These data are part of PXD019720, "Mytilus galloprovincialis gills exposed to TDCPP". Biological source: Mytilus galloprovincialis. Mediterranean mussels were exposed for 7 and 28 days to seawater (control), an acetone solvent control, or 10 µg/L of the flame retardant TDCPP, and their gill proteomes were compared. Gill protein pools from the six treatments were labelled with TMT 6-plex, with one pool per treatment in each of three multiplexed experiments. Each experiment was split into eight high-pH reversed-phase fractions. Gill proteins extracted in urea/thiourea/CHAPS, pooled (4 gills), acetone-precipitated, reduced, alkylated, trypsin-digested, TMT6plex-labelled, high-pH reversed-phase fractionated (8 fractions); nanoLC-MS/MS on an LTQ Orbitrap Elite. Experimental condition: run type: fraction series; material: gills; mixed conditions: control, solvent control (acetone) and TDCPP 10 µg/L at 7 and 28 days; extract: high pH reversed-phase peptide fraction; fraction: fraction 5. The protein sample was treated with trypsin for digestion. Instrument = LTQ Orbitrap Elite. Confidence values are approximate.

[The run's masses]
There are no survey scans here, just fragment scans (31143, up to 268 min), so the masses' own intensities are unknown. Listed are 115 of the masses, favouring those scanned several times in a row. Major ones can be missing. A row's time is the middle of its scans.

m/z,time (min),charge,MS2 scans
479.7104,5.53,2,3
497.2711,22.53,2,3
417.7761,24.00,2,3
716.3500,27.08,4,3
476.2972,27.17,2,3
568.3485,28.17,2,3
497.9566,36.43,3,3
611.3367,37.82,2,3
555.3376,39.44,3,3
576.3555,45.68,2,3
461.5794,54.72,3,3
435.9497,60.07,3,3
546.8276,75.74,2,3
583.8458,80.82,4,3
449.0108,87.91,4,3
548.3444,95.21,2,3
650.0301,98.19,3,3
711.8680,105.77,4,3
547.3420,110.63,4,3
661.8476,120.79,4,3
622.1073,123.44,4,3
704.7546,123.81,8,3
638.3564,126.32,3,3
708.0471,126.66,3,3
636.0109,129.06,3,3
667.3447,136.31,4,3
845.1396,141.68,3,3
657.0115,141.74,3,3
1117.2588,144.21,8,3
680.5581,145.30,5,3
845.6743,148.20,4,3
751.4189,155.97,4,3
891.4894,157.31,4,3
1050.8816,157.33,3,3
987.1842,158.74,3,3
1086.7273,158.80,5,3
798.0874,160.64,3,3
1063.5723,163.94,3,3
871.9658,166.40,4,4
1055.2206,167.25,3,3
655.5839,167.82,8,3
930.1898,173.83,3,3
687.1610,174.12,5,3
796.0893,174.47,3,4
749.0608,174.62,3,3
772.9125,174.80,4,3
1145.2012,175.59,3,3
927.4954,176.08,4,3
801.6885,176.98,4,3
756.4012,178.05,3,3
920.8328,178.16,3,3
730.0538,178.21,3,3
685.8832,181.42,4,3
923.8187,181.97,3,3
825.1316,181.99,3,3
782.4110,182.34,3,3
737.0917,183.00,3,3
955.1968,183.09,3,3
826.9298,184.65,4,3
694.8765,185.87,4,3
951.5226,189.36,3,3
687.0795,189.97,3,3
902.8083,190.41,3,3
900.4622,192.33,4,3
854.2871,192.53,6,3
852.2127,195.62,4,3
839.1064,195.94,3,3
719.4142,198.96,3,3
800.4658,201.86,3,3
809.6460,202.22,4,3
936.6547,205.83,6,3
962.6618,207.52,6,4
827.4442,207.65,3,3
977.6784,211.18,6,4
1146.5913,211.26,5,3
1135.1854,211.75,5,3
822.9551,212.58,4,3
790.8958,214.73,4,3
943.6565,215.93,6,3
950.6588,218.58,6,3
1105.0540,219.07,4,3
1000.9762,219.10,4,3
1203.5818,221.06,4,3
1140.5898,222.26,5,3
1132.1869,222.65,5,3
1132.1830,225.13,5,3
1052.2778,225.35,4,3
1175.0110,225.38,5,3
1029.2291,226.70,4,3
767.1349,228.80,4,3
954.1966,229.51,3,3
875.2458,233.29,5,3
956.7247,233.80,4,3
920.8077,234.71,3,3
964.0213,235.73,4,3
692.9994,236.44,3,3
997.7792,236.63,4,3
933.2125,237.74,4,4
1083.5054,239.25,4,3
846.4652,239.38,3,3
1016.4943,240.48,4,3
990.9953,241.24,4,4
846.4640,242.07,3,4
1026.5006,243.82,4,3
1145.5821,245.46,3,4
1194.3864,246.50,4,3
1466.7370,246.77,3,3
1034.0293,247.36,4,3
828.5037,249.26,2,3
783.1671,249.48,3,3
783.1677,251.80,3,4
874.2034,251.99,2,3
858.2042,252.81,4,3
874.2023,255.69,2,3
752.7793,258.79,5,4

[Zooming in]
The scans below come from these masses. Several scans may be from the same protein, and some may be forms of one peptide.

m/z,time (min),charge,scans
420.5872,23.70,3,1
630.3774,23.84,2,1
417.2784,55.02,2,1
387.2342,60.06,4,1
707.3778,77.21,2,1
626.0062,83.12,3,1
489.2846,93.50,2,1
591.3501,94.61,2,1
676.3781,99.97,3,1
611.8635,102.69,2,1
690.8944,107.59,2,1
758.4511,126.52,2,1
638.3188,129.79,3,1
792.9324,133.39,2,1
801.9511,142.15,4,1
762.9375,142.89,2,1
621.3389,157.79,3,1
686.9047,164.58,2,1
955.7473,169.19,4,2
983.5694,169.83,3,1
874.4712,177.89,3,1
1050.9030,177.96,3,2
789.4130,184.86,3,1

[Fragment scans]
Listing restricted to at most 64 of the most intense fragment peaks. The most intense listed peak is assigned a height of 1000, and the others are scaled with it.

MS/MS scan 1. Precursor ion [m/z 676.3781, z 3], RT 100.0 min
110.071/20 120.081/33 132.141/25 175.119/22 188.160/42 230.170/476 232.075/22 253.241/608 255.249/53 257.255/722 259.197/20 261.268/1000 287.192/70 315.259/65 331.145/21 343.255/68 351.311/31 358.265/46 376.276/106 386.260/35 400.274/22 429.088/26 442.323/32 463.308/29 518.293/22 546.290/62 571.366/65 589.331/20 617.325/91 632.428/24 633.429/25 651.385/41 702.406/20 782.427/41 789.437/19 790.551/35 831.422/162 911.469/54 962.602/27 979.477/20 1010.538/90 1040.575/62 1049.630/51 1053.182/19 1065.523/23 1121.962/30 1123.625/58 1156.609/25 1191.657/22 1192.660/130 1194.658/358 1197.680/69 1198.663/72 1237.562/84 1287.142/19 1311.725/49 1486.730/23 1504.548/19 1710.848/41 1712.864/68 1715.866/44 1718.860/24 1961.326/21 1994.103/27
Assignments: 376.276 y1, 790.551 y3, 962.602 y5, 1049.630 y6, 1311.725 y8, 287.192 b1, 386.260 b2, 546.290 b3, 617.325 b4, 831.422 b6, 1065.523 b8, 1237.562 b10, 259.197 a1, 358.265 a2, 518.293 a3, 589.331 a4, 120.081 Imm-F, 230.170 intact tag
What it could be: {"(tmt)-GVC(cam)AVDFSGDGK(tmt)K(tmt)": "high"}
Source protein: Echinoderm microtubule-associated protein-like 6 (MGAL_10B049191, A0A8B6BJR3)

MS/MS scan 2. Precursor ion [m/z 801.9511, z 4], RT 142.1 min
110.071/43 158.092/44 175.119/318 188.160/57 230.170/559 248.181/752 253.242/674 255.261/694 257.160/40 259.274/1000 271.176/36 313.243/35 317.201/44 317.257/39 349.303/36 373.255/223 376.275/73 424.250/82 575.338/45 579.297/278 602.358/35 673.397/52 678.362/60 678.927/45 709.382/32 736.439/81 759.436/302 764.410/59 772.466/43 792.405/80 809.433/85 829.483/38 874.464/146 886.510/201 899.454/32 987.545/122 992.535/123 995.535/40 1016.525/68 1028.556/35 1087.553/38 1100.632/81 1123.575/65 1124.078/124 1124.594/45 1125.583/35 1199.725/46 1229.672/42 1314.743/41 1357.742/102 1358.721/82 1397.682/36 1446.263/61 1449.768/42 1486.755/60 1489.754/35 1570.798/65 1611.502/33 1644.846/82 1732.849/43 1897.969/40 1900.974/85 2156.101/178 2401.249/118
Assignments: 175.119 y1, 602.358 y6, 673.397 y7, 772.466 y8, 829.483 y9, 886.510 y10, 678.927 y12^2, 736.439 y13^2, 1028.556 y19^2, 317.201 b1, 579.297 b3, 678.362 b4, 792.405 b5, 575.338 b6^2, 158.092 y1-17, 271.176 y2-17, 1229.672 b7-17, 764.410 a5, 230.170 intact tag
What it could be: {"(tmt)-SFDVNK(tmt)PGSEVDDLK(tmt)GGVAGGSILR": "high"}
Source protein: protein-synthesizing GTPase (MGAL_10B062823, A0A8B6F9L7)

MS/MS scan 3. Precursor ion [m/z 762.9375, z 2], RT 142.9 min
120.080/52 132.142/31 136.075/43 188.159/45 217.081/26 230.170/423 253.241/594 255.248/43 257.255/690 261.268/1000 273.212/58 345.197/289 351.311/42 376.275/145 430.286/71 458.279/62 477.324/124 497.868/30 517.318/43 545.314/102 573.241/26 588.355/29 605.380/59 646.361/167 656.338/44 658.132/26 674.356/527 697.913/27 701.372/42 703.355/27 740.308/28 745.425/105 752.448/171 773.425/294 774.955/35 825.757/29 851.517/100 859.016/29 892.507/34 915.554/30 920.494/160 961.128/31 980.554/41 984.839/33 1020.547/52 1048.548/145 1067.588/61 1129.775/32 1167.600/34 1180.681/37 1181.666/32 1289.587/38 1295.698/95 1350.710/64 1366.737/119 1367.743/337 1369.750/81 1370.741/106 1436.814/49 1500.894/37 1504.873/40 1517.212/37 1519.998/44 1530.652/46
Assignments: 376.275 y1, 477.324 y2, 605.380 y3, 752.448 y4, 851.517 y5, 980.554 y6, 1067.588 y7, 1180.681 y8, 345.197 b1, 458.279 b2, 545.314 b3, 674.356 b4, 773.425 b5, 920.494 b6, 1048.548 b7, 588.355 y3-17, 656.338 b4-18, 430.286 a2, 517.318 a3, 646.361 a4, 745.425 a5, 120.080 Imm-F, 230.170 intact tag
What it could be: {"(tmt)-DLSEVFQTK(tmt)": "high"}
Source protein: Echinoderm microtubule-associated protein-like 6 (MGAL_10B049191, A0A8B6BJR3)

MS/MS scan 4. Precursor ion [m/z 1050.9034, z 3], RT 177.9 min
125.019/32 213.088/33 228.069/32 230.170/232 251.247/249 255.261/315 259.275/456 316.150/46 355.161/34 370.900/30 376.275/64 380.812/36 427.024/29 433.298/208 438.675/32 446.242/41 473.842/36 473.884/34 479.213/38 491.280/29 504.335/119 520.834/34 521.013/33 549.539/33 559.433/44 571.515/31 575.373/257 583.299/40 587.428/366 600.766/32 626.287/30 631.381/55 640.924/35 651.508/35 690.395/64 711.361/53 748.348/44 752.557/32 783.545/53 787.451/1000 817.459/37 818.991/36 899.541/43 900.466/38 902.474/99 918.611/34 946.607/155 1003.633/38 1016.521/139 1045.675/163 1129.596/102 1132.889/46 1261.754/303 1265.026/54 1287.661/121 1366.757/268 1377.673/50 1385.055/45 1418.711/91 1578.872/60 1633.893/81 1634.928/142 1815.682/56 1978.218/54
Assignments: 376.275 y1, 433.298 y2, 504.335 y3, 575.373 y4, 690.395 y5, 787.451 y6, 902.474 y7, 1016.521 y8, 1129.596 y9, 1287.661 y11, 1418.711 y12, 587.428 b1, 783.545 b3, 946.607 b4, 1045.675 b5, 1261.754 b7, 631.381 b7^2, 1633.893 b11, 817.459 b11^2, 559.433 a1, 918.611 a4, 213.088 internal DP, 316.150 internal VTD, 355.161 internal PDAA, 479.213 internal YVTD, 230.170 intact tag
What it could be: {"(tmt)-K(tmt)PVYVTDVTDGVMSALNDPDAAGK(tmt)": "high"}
Source protein: NADH dehydrogenase [ubiquinone] 1 alpha subcomplex subunit 9, mitochondrial (MGAL_10B029615, A0A8B6DFM5)

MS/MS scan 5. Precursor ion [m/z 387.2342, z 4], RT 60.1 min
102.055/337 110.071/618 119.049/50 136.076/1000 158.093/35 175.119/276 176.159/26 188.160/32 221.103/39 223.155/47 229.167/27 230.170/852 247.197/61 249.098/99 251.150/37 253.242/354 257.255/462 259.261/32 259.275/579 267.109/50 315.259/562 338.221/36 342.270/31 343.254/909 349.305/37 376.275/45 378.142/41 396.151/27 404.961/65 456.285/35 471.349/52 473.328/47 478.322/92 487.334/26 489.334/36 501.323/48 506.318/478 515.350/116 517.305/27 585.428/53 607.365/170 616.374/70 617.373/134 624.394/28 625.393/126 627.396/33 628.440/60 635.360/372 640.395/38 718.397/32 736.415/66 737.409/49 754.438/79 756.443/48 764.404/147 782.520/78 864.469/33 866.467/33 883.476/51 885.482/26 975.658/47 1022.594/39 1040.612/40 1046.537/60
Assignments: 175.119 y1, 782.520 y4, 456.285 y5^2, 1040.612 y6, 343.254 b1, 506.318 b2, 635.360 b3, 764.404 b4, 158.093 y1-17, 515.350 y2-17, 628.440 y3-17, 1022.594 y6-18, 315.259 a1, 478.322 a2, 607.365 a3, 223.155 internal HL-28, 249.098 internal EH-18, 251.150 internal HL, 267.109 internal EH, 378.142 internal EEH-18, 396.151 internal EEH, 471.349 internal LK(tmt), 102.055 Imm-E, 110.071 Imm-H, 136.076 Imm-Y, 230.170 intact tag
What it could be: {"(tmt)-IYEEHLK(tmt)R": "high"}
Source protein: Enhancer of rudimentary homolog (MGAL_10B045026, A0A8B6H5I3)

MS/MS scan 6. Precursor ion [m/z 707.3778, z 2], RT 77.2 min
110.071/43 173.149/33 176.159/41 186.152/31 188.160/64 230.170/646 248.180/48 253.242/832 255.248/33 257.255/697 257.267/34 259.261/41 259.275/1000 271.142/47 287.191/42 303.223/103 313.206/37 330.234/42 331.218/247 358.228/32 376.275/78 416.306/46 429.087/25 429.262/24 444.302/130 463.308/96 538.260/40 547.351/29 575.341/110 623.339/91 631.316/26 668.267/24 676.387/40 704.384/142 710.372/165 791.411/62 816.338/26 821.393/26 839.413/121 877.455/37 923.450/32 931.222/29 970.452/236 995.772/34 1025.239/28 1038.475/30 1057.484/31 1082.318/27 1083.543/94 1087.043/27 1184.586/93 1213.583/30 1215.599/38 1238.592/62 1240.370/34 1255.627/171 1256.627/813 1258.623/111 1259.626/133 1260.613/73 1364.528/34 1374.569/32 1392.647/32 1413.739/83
Assignments: 376.275 y1, 463.308 y2, 623.339 y3, 710.372 y4, 839.413 y5, 970.452 y6, 1083.543 y7, 331.218 b1, 444.302 b2, 575.341 b3, 704.384 b4, 791.411 b5, 1038.475 b7, 303.223 a1, 416.306 a2, 547.351 a3, 676.387 a4, 1413.739 prec, 230.170 intact tag
What it could be: {"(tmt)-TIMESC(cam)SK(tmt)": "high"}
Source protein: Formyltetrahydrofolate dehydrogenase (MGAL_10B056809, A0A8B6EE15)

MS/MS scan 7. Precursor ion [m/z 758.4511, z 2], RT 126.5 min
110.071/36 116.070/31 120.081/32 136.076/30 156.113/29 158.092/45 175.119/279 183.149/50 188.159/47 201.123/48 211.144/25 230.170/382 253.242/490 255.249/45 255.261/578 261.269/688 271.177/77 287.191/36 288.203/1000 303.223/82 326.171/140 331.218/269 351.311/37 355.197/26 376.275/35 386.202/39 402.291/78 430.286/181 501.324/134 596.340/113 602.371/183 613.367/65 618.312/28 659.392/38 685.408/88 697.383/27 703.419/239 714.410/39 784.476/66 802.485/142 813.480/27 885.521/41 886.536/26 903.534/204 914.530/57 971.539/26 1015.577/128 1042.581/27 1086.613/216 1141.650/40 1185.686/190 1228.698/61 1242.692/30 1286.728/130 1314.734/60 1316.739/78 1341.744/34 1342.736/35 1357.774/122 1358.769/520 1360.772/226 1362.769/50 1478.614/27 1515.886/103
Assignments: 175.119 y1, 288.203 y2, 613.367 y5, 714.410 y6, 813.480 y7, 914.530 y8, 1015.577 y9, 1086.613 y10, 1185.686 y11, 331.218 b1, 430.286 b2, 501.324 b3, 602.371 b4, 703.419 b5, 802.485 b6, 903.534 b7, 1228.698 b10, 158.092 y1-17, 271.177 y2-17, 386.202 y3-17, 596.340 y5-17, 697.383 y6-17, 685.408 b5-18, 784.476 b6-18, 885.521 b7-18, 303.223 a1, 402.291 a2, 1515.886 prec, 183.149 internal PL-28, 201.123 internal TV, 211.144 internal PL, 326.171 internal PLD, 230.170 intact tag
What it could be: {"(tmt)-TVATTVTPLDLR": "high"}
Source protein: C1q domain-containing protein (MGAL_10B063850, A0A8B6FMD0)

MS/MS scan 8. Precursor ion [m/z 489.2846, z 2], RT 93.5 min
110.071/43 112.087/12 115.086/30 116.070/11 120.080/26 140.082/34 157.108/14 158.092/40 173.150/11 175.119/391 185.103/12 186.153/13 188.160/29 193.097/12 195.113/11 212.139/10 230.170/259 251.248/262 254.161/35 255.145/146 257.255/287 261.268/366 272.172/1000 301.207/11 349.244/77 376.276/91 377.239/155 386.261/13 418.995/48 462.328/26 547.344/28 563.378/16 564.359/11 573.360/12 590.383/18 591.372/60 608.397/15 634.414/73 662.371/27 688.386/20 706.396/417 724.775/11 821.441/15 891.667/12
Assignments: none made
What it could be: no peptide assigned

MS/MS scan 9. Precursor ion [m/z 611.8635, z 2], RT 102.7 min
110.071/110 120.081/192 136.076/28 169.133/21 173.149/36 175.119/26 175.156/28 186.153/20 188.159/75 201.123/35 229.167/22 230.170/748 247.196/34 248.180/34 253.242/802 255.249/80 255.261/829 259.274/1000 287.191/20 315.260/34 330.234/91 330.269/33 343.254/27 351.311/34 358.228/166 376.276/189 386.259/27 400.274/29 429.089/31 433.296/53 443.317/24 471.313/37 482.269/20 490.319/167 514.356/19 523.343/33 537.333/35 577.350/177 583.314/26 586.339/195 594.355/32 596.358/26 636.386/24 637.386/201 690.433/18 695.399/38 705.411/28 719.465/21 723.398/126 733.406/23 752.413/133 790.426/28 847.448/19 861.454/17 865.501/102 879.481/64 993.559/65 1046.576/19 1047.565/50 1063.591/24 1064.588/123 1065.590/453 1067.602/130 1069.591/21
Assignments: 376.276 y1, 433.296 y2, 490.319 y3, 637.386 y4, 752.413 y5, 865.501 y6, 358.228 b1, 471.313 b2, 586.339 b3, 733.406 b4, 790.426 b5, 847.448 b6, 330.234 a1, 443.317 a2, 705.411 a4, 120.081 Imm-F, 230.170 intact tag
What it could be: {"(tmt)-QIDFGGK(tmt)": "high"}
Source protein: VWFD domain-containing protein (MGAL_10B075027, A0A8B6DL53)
Looks chimeric with: (tmt)-GIHGEHTESVGGVFDISNK(tmt), 4+, precursor 611.08. Ions: 400.274 b2, 537.333 b3, 577.350 y3, 594.355 b4, 690.433 y4, 723.398 b5

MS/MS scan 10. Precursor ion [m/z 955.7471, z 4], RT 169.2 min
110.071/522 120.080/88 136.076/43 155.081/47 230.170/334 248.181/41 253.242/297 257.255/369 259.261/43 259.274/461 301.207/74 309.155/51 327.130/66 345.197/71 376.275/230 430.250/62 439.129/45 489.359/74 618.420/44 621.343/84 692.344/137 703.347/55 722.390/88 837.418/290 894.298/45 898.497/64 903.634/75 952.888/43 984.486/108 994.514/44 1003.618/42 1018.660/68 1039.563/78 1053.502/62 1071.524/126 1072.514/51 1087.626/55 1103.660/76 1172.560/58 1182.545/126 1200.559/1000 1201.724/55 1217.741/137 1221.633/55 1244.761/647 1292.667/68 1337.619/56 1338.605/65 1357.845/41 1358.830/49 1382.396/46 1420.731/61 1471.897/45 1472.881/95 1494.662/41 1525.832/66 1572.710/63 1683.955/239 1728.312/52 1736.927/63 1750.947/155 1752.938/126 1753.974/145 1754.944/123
Assignments: 376.275 y1, 489.359 y2, 903.634 y4, 1018.660 y5, 1244.761 y7, 1357.845 y8, 1471.897 y9, 1683.955 y11, 345.197 b1, 621.343 b3, 722.390 b4, 837.418 b5, 984.486 b6, 1071.524 b7, 1200.559 b8, 1337.619 b9, 1053.502 b7-18, 1182.545 b8-18, 1172.560 a8, 155.081 internal GP, 309.155 internal PPN, 327.130 internal NPD, 110.071 Imm-H, 120.080 Imm-F, 136.076 Imm-Y, 230.170 intact tag
What it could be: {"(tmt)-DYLTDFSEHYASLGPPNPDNLPEDGK(tmt)LK(tmt)": "high"}
Source protein: Uncharacterized protein (MGAL_10B058180, A0A8B6GBU1)

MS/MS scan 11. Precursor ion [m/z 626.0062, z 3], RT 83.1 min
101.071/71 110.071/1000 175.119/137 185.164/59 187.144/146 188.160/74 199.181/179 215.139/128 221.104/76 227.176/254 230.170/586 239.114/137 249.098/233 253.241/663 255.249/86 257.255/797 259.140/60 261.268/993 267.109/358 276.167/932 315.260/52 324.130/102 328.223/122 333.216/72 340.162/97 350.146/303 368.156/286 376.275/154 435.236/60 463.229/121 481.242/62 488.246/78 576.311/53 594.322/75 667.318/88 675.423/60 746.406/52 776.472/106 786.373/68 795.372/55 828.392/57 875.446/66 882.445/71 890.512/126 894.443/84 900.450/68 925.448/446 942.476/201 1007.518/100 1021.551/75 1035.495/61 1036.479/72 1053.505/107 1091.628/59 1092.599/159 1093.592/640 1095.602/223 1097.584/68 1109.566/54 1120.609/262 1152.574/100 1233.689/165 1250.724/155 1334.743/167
Assignments: 175.119 y1, 276.167 y2, 488.246 y4, 942.476 y8, 267.109 b2, 368.156 b3, 481.242 b4, 594.322 b5, 259.140 y2-17, 828.392 y7-17, 925.448 y8-17, 1053.505 y9-17, 1152.574 y10-17, 249.098 b2-18, 350.146 b3-18, 463.229 b4-18, 576.311 b5-18, 239.114 a2, 340.162 a3, 328.223 internal TIL, 667.318 internal PNSRPD, 101.071 Imm-Q, 110.071 Imm-H
What it could be: {"(ac)-SHTILLVQPNSRPDTR": "high"}
Source protein: Enhancer of rudimentary homolog (MGAL_10B045026, A0A8B6H5I3)

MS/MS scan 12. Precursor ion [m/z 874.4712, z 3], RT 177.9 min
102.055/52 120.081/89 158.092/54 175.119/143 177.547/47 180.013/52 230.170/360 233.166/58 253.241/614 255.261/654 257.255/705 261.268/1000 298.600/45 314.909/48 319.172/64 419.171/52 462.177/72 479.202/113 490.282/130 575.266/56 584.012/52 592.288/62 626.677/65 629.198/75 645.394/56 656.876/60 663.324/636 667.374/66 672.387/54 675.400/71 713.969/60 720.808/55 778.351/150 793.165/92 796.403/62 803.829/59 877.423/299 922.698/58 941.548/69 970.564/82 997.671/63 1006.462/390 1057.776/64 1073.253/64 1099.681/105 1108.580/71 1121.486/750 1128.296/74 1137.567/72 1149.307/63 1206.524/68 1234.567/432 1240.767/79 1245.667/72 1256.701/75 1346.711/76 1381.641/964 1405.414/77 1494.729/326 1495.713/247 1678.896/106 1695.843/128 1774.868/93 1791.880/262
Assignments: 175.119 y1, 319.172 y3, 479.202 y4, 592.288 y5, 663.324 y6, 778.351 y7, 877.423 y8, 1006.462 y9, 1121.486 y10, 1234.567 y11, 1381.641 y12, 1494.729 y13, 1791.880 y16, 1240.767 b7, 158.092 y1-17, 462.177 y4-17, 575.266 y5-17, 1774.868 y16-17, 102.055 Imm-E, 120.081 Imm-F, 230.170 intact tag
What it could be: {"(tmt)-ENK(tmt)PSIIFIDEVDALC(cam)GSR": "high"}
Source protein: vesicle-fusing ATPase (MGAL_10B041428, A0A8B6GF72)

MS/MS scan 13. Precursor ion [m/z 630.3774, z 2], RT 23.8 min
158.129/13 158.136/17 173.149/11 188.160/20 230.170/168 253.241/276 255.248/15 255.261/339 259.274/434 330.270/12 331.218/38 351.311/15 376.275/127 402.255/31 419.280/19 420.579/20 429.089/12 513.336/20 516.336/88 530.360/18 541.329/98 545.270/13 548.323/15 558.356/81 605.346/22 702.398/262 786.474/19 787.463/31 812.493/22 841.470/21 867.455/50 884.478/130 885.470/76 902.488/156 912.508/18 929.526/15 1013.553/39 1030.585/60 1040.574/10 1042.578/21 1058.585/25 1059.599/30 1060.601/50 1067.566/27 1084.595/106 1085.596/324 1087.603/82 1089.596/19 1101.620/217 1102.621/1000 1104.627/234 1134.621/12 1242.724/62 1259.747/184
Assignments: 376.275 y1, 548.323 y3, 605.346 y4, 702.398 y5, 331.218 b1, 402.255 b2, 558.356 b3, 884.478 b7, 841.470 y6-17, 912.508 y7-17, 541.329 b3-17, 867.455 b7-17, 530.360 a3, 1259.747 prec, 230.170 intact tag
What it could be: {"(tmt)-TARPGGDK(tmt)": "high"}
Source protein: Histone H2B (H2B, Q6WV89)

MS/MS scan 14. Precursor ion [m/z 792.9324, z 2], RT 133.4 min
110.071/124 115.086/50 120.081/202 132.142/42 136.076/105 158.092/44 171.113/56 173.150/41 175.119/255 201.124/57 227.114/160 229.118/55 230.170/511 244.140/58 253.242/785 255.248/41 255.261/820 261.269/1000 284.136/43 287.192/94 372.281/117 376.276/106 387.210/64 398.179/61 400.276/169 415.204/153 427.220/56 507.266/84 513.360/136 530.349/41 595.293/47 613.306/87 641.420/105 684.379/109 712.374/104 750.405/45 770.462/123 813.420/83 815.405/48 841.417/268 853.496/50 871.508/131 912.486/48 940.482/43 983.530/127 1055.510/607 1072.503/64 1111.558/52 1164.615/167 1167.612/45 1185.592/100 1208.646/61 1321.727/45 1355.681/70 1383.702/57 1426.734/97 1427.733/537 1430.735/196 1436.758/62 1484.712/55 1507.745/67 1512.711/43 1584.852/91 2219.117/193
Assignments: 175.119 y1, 815.405 y6, 1072.503 y8, 1185.592 y9, 287.192 b1, 400.276 b2, 513.360 b3, 641.420 b4, 770.462 b5, 871.508 b6, 158.092 y1-17, 853.496 b6-18, 372.281 a2, 1584.852 prec, 120.081 Imm-F, 136.076 Imm-Y, 230.170 intact tag
What it could be: {"(tmt)-GLIQETFQTYR": "high"}
Source protein: Brain tumor protein (MGAL_10B029745, A0A8B6DBJ6)

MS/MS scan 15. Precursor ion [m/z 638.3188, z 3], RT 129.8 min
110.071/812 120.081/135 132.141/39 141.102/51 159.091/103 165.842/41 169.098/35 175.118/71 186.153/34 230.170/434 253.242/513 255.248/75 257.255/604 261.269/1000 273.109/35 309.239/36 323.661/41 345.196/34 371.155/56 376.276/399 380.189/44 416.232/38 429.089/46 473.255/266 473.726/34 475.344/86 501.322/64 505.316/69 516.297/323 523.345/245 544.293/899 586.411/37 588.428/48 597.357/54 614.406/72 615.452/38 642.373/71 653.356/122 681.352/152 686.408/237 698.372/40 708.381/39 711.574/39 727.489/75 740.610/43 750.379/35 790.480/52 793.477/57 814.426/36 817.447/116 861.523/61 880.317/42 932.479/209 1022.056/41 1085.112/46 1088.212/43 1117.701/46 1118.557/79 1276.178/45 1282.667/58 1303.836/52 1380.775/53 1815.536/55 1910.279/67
Assignments: 376.276 y1, 523.345 y2, 686.408 y3, 817.447 y4, 932.479 y5, 1118.557 y6, 345.196 b1, 416.232 b2, 473.255 b3, 544.293 b4, 681.352 b5, 516.297 a4, 653.356 a5, 110.071 Imm-H, 120.081 Imm-F, 159.091 Imm-W, 230.170 intact tag
What it could be: {"(tmt)-DAGAHNWDMYFK(tmt)": "high"}
Source protein: Methyltransferase (MGAL_10B068743, A0A8B6D8N9)

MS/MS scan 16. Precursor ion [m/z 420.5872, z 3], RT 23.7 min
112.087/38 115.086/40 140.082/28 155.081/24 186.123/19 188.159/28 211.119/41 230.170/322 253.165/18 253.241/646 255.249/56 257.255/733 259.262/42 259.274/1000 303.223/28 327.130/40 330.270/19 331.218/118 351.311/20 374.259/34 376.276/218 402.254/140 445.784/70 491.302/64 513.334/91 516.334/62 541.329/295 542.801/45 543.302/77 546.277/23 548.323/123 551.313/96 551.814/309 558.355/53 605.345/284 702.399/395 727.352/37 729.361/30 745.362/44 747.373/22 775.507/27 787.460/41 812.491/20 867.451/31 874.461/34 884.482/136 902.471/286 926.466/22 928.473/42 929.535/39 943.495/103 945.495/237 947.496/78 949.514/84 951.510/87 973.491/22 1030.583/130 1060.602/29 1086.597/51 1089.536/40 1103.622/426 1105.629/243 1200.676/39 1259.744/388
Same neutral mass as scan 13, at another charge and at about the same time. Shared peaks include that scan's b1, b2, b3, b7, y1, y3, y4 and y5.
Assignments: 376.276 y1, 491.302 y2, 548.323 y3, 605.345 y4, 702.399 y5, 929.535 y7, 331.218 b1, 402.254 b2, 558.355 b3, 884.482 b7, 541.329 b3-17, 867.451 b7-17, 303.223 a1, 374.259 a2, 1259.744 prec, 327.130 internal PGGD, 112.087 Imm-R-17, 230.170 intact tag
What it could be: {"(tmt)-TARPGGDK(tmt)": "high"}
Source protein: Histone H2B (H2B, Q6WV89)

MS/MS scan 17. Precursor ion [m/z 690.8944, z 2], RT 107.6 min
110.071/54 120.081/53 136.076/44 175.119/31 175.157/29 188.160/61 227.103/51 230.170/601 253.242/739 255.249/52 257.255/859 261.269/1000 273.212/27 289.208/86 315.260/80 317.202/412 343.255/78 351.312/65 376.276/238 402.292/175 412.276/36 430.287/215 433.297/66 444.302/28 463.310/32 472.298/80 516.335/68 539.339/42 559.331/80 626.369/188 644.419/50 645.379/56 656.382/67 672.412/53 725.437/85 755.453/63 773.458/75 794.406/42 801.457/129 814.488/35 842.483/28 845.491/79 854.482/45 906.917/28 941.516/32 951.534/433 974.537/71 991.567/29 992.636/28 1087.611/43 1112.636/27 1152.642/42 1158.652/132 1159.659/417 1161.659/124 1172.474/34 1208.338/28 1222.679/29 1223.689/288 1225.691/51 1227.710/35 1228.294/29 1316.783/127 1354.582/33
Assignments: 376.276 y1, 433.297 y2, 343.255 b1, 472.298 b2, 559.331 b3, 672.412 b4, 801.457 b5, 516.335 y3-64, 645.379 y4-64, 845.491 y6-64, 974.537 y7-64, 941.516 b7-64, 315.260 a1, 444.302 a2, 644.419 a4, 773.458 a5, 230.170 intact tag
What it could be: {"(tmt)-LESLEM(ox)GK(tmt)": "fairly high"}
Source protein: aldehyde dehydrogenase (NAD(+)) (MGAL_10B063889, A0A8B6H615)
Looks chimeric with: (tmt)-SIPEVSYK(tmt), 2+, precursor 690.91. Ions: 430.287 b2, 539.339 y2, 626.369 y3, 656.382 b4, 725.437 y4, 755.453 b5, 842.483 b6, 854.482 y5, 951.534 y6

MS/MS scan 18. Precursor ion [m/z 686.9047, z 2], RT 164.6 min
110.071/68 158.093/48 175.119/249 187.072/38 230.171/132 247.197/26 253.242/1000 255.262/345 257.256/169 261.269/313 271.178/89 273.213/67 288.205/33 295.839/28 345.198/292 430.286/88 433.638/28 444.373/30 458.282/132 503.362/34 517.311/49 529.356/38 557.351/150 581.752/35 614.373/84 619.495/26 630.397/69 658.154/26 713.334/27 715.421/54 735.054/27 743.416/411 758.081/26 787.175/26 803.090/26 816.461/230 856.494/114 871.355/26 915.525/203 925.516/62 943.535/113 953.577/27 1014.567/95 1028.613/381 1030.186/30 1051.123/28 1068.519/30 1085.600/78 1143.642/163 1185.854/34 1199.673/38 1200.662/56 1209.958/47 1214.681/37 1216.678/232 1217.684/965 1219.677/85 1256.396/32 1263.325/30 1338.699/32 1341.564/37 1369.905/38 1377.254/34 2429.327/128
Assignments: 175.119 y1, 288.205 y2, 517.311 y5, 630.397 y6, 816.461 y8, 915.525 y9, 1028.613 y10, 345.198 b1, 458.282 b2, 557.351 b3, 614.373 b4, 743.416 b5, 856.494 b6, 943.535 b7, 1014.567 b8, 1085.600 b9, 158.093 y1-17, 271.178 y2-17, 925.516 b7-18, 430.286 a2, 529.356 a3, 715.421 a5, 230.171 intact tag
What it could be: {"(tmt)-DLVGELSAAIR": "high"}
Source protein: a variant or close relative of alpha-L-fucosidase (MGAL_10B088636, A0A8B6GCL5)

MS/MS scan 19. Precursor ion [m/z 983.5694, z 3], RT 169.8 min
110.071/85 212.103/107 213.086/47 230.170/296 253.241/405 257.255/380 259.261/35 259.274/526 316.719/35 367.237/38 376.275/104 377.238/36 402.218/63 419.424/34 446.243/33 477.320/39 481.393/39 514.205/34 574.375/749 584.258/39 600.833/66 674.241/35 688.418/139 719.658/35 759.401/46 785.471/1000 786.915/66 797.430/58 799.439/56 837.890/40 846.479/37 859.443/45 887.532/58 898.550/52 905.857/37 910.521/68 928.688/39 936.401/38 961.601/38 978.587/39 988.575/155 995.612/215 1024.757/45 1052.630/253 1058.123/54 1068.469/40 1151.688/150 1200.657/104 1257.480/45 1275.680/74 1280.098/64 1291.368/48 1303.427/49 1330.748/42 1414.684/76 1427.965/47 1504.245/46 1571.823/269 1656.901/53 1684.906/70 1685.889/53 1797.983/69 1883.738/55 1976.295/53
Assignments: 376.275 y1, 477.320 y2, 574.375 y3, 688.418 y4, 785.471 y5, 898.550 y6, 995.612 y7, 1052.630 y8, 1151.688 y9, 402.218 b2, 887.532 b4, 988.575 b5, 1200.657 b7, 600.833 b7^2, 1571.823 b10, 1684.906 b11, 1797.983 b12, 978.587 y7-17, 212.103 internal PN, 213.086 internal PD, 584.258 internal PDIEE, 230.170 intact tag
What it could be: {"(tmt)-GDK(tmt)QTPDIEEIIVGPLPNPTK(tmt)": "high"}
Source protein: Amine oxidase (MGAL_10B022250, A0A8B6CEB9)

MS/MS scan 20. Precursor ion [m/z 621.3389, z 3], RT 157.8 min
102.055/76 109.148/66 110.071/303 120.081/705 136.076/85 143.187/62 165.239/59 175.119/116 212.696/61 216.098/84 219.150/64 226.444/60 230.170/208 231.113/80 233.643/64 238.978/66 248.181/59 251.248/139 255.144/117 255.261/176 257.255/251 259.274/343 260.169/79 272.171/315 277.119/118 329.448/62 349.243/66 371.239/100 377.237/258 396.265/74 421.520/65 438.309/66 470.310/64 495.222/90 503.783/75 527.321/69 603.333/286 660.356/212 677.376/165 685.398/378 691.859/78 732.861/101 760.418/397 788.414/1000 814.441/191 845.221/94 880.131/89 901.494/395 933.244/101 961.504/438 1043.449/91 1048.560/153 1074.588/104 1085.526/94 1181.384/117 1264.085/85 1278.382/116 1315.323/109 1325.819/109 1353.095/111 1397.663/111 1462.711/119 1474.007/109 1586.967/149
Assignments: 175.119 y1, 272.171 y2, 371.239 y3, 470.310 y4, 685.398 y6, 814.441 y7, 961.504 y8, 1074.588 y9, 377.237 b1, 603.333 b3, 660.356 b4, 788.414 b5, 901.494 b6, 1048.560 b7, 255.144 y2-17, 349.243 a1, 760.418 a5, 216.098 internal SQ, 277.119 internal FE, 102.055 Imm-E, 120.081 Imm-F, 230.170 intact tag
What it could be: {"(tmt)-FPEGQIFESQVVPR": "high"}
Source protein: Ig-like domain-containing protein (MGAL_10B015536, A0A8B6GLX4)

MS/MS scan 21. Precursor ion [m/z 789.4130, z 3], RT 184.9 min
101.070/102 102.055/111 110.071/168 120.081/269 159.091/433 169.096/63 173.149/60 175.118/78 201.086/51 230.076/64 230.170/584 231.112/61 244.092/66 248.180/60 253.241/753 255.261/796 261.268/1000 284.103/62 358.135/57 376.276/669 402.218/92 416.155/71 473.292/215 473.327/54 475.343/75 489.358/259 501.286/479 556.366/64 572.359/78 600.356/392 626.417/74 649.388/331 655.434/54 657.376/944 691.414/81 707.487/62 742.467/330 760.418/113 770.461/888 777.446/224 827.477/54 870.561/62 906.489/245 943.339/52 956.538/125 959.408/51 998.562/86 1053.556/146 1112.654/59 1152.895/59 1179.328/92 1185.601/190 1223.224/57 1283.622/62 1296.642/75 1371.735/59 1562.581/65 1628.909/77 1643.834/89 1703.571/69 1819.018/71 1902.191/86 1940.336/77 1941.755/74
Assignments: 376.276 y1, 489.358 y2, 649.388 y3, 777.446 y4, 906.489 y5, 1053.556 y6, 1296.642 y8, 402.218 b2, 501.286 b3, 600.356 b4, 657.376 b5, 770.461 b6, 956.538 b7, 1185.601 b9, 760.418 y4-17, 473.292 a3, 572.359 a4, 742.467 a6, 230.076 internal ND, 244.092 internal DQ, 358.135 internal NDQ, 416.155 internal WND, 101.070 Imm-Q, 102.055 Imm-E, 120.081 Imm-F, 159.091 Imm-W, 230.170 intact tag
What it could be: {"(tmt)-DGVVGLWNDQFEQC(cam)LK(tmt)": "high"}
Source protein: Echinoderm microtubule-associated protein-like 6 (MGAL_10B049191, A0A8B6BJR3)

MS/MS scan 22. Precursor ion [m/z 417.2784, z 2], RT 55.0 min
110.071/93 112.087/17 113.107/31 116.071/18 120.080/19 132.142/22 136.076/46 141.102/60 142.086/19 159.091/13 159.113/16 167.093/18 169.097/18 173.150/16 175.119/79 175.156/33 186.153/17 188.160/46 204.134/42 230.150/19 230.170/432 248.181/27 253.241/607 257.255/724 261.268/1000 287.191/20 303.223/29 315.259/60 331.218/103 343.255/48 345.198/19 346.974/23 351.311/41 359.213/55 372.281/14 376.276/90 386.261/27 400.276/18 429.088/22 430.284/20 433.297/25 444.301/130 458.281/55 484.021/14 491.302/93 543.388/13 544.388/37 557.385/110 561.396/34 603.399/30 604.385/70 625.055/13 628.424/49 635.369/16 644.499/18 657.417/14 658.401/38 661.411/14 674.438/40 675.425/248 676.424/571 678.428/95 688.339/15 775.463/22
Assignments: none made
What it could be: unassigned

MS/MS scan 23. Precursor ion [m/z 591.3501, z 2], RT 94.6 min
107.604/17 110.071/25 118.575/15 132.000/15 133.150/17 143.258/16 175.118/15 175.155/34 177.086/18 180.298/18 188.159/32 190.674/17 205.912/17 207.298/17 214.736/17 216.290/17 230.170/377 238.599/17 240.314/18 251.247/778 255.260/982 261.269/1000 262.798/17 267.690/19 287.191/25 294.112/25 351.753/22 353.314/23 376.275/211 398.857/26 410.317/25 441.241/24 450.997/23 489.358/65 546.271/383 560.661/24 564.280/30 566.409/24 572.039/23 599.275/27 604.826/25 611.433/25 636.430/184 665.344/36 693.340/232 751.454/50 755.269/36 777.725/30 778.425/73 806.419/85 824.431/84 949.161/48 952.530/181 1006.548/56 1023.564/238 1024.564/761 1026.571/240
Assignments: 376.275 y1, 489.358 y2, 636.430 y3, 751.454 y4, 287.191 b1, 546.271 b4, 693.340 b5, 806.419 b6, 665.344 a5, 778.425 a6, 230.170 intact tag
What it could be: {"(tmt)-GGSDFLK(tmt)": "fairly high"}
Source protein: NADH dehydrogenase [ubiquinone] 1 alpha subcomplex subunit 9, mitochondrial (MGAL_10B029615, A0A8B6DFM5)

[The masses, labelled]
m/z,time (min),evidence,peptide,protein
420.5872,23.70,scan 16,(tmt)-TARPGGDK(tmt),H2B
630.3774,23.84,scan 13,(tmt)-TARPGGDK(tmt),H2B
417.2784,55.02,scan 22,unassigned,-
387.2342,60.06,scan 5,(tmt)-IYEEHLK(tmt)R,Enhancer of rudimentary homolog (A0A8B6H5I3)
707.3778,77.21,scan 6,(tmt)-TIMESC(cam)SK(tmt),Formyltetrahydrofolate dehydrogenase (A0A8B6EE15)
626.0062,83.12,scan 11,(ac)-SHTILLVQPNSRPDTR,Enhancer of rudimentary homolog (A0A8B6H5I3)
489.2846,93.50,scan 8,unassigned,-
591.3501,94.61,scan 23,(tmt)-GGSDFLK(tmt),"NADH dehydrogenase [ubiquinone] 1 alpha subcomplex subunit 9, mitochondrial (A0A8B6DFM5)"
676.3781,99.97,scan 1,(tmt)-GVC(cam)AVDFSGDGK(tmt)K(tmt),Echinoderm microtubule-associated protein-like 6 (A0A8B6BJR3)
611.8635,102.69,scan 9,(tmt)-QIDFGGK(tmt),VWFD domain-containing protein (A0A8B6DL53)
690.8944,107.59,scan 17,(tmt)-LESLEM(ox)GK(tmt),aldehyde dehydrogenase (NAD(+)) (A0A8B6H615)
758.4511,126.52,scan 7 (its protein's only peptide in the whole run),(tmt)-TVATTVTPLDLR,C1q domain-containing protein (A0A8B6FMD0) (rests on one peptide)
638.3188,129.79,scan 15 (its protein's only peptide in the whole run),(tmt)-DAGAHNWDMYFK(tmt),Methyltransferase (A0A8B6D8N9) (rests on one peptide)
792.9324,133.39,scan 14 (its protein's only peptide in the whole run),(tmt)-GLIQETFQTYR,Brain tumor protein (A0A8B6DBJ6) (rests on one peptide)
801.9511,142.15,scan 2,(tmt)-SFDVNK(tmt)PGSEVDDLK(tmt)GGVAGGSILR,protein-synthesizing GTPase (A0A8B6F9L7)
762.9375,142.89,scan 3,(tmt)-DLSEVFQTK(tmt),Echinoderm microtubule-associated protein-like 6 (A0A8B6BJR3)
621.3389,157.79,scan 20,(tmt)-FPEGQIFESQVVPR,Ig-like domain-containing protein (A0A8B6GLX4)
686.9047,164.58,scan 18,(tmt)-DLVGELSAAIR,a variant or close relative of alpha-L-fucosidase (A0A8B6GCL5)
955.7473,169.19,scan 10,(tmt)-DYLTDFSEHYASLGPPNPDNLPEDGK(tmt)LK(tmt),Uncharacterized protein (A0A8B6GBU1)
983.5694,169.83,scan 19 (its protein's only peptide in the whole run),(tmt)-GDK(tmt)QTPDIEEIIVGPLPNPTK(tmt),Amine oxidase (A0A8B6CEB9) (rests on one peptide)
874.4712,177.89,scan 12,(tmt)-ENK(tmt)PSIIFIDEVDALC(cam)GSR,vesicle-fusing ATPase (A0A8B6GF72)
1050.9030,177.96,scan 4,(tmt)-K(tmt)PVYVTDVTDGVMSALNDPDAAGK(tmt),"NADH dehydrogenase [ubiquinone] 1 alpha subcomplex subunit 9, mitochondrial (A0A8B6DFM5)"
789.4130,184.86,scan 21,(tmt)-DGVVGLWNDQFEQC(cam)LK(tmt),Echinoderm microtubule-associated protein-like 6 (A0A8B6BJR3)

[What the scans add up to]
- Scans 1, 3 and 21: 3 peptides of Echinoderm microtubule-associated protein-like 6 (MGAL_10B049191, A0A8B6BJR3). These scans cover residues 278-286, 651-663 and 799-814 of its 1720 residues.
- Scans 4 and 23: 2 peptides of NADH dehydrogenase [ubiquinone] 1 alpha subcomplex subunit 9, mitochondrial (MGAL_10B029615, A0A8B6DFM5). These scans cover residues 181-187 and 246-269 of its 347 residues.
- Scans 5 and 11: 2 peptides of Enhancer of rudimentary homolog (MGAL_10B045026, A0A8B6H5I3). These scans cover residues 2-17 and 35-42 of its 99 residues.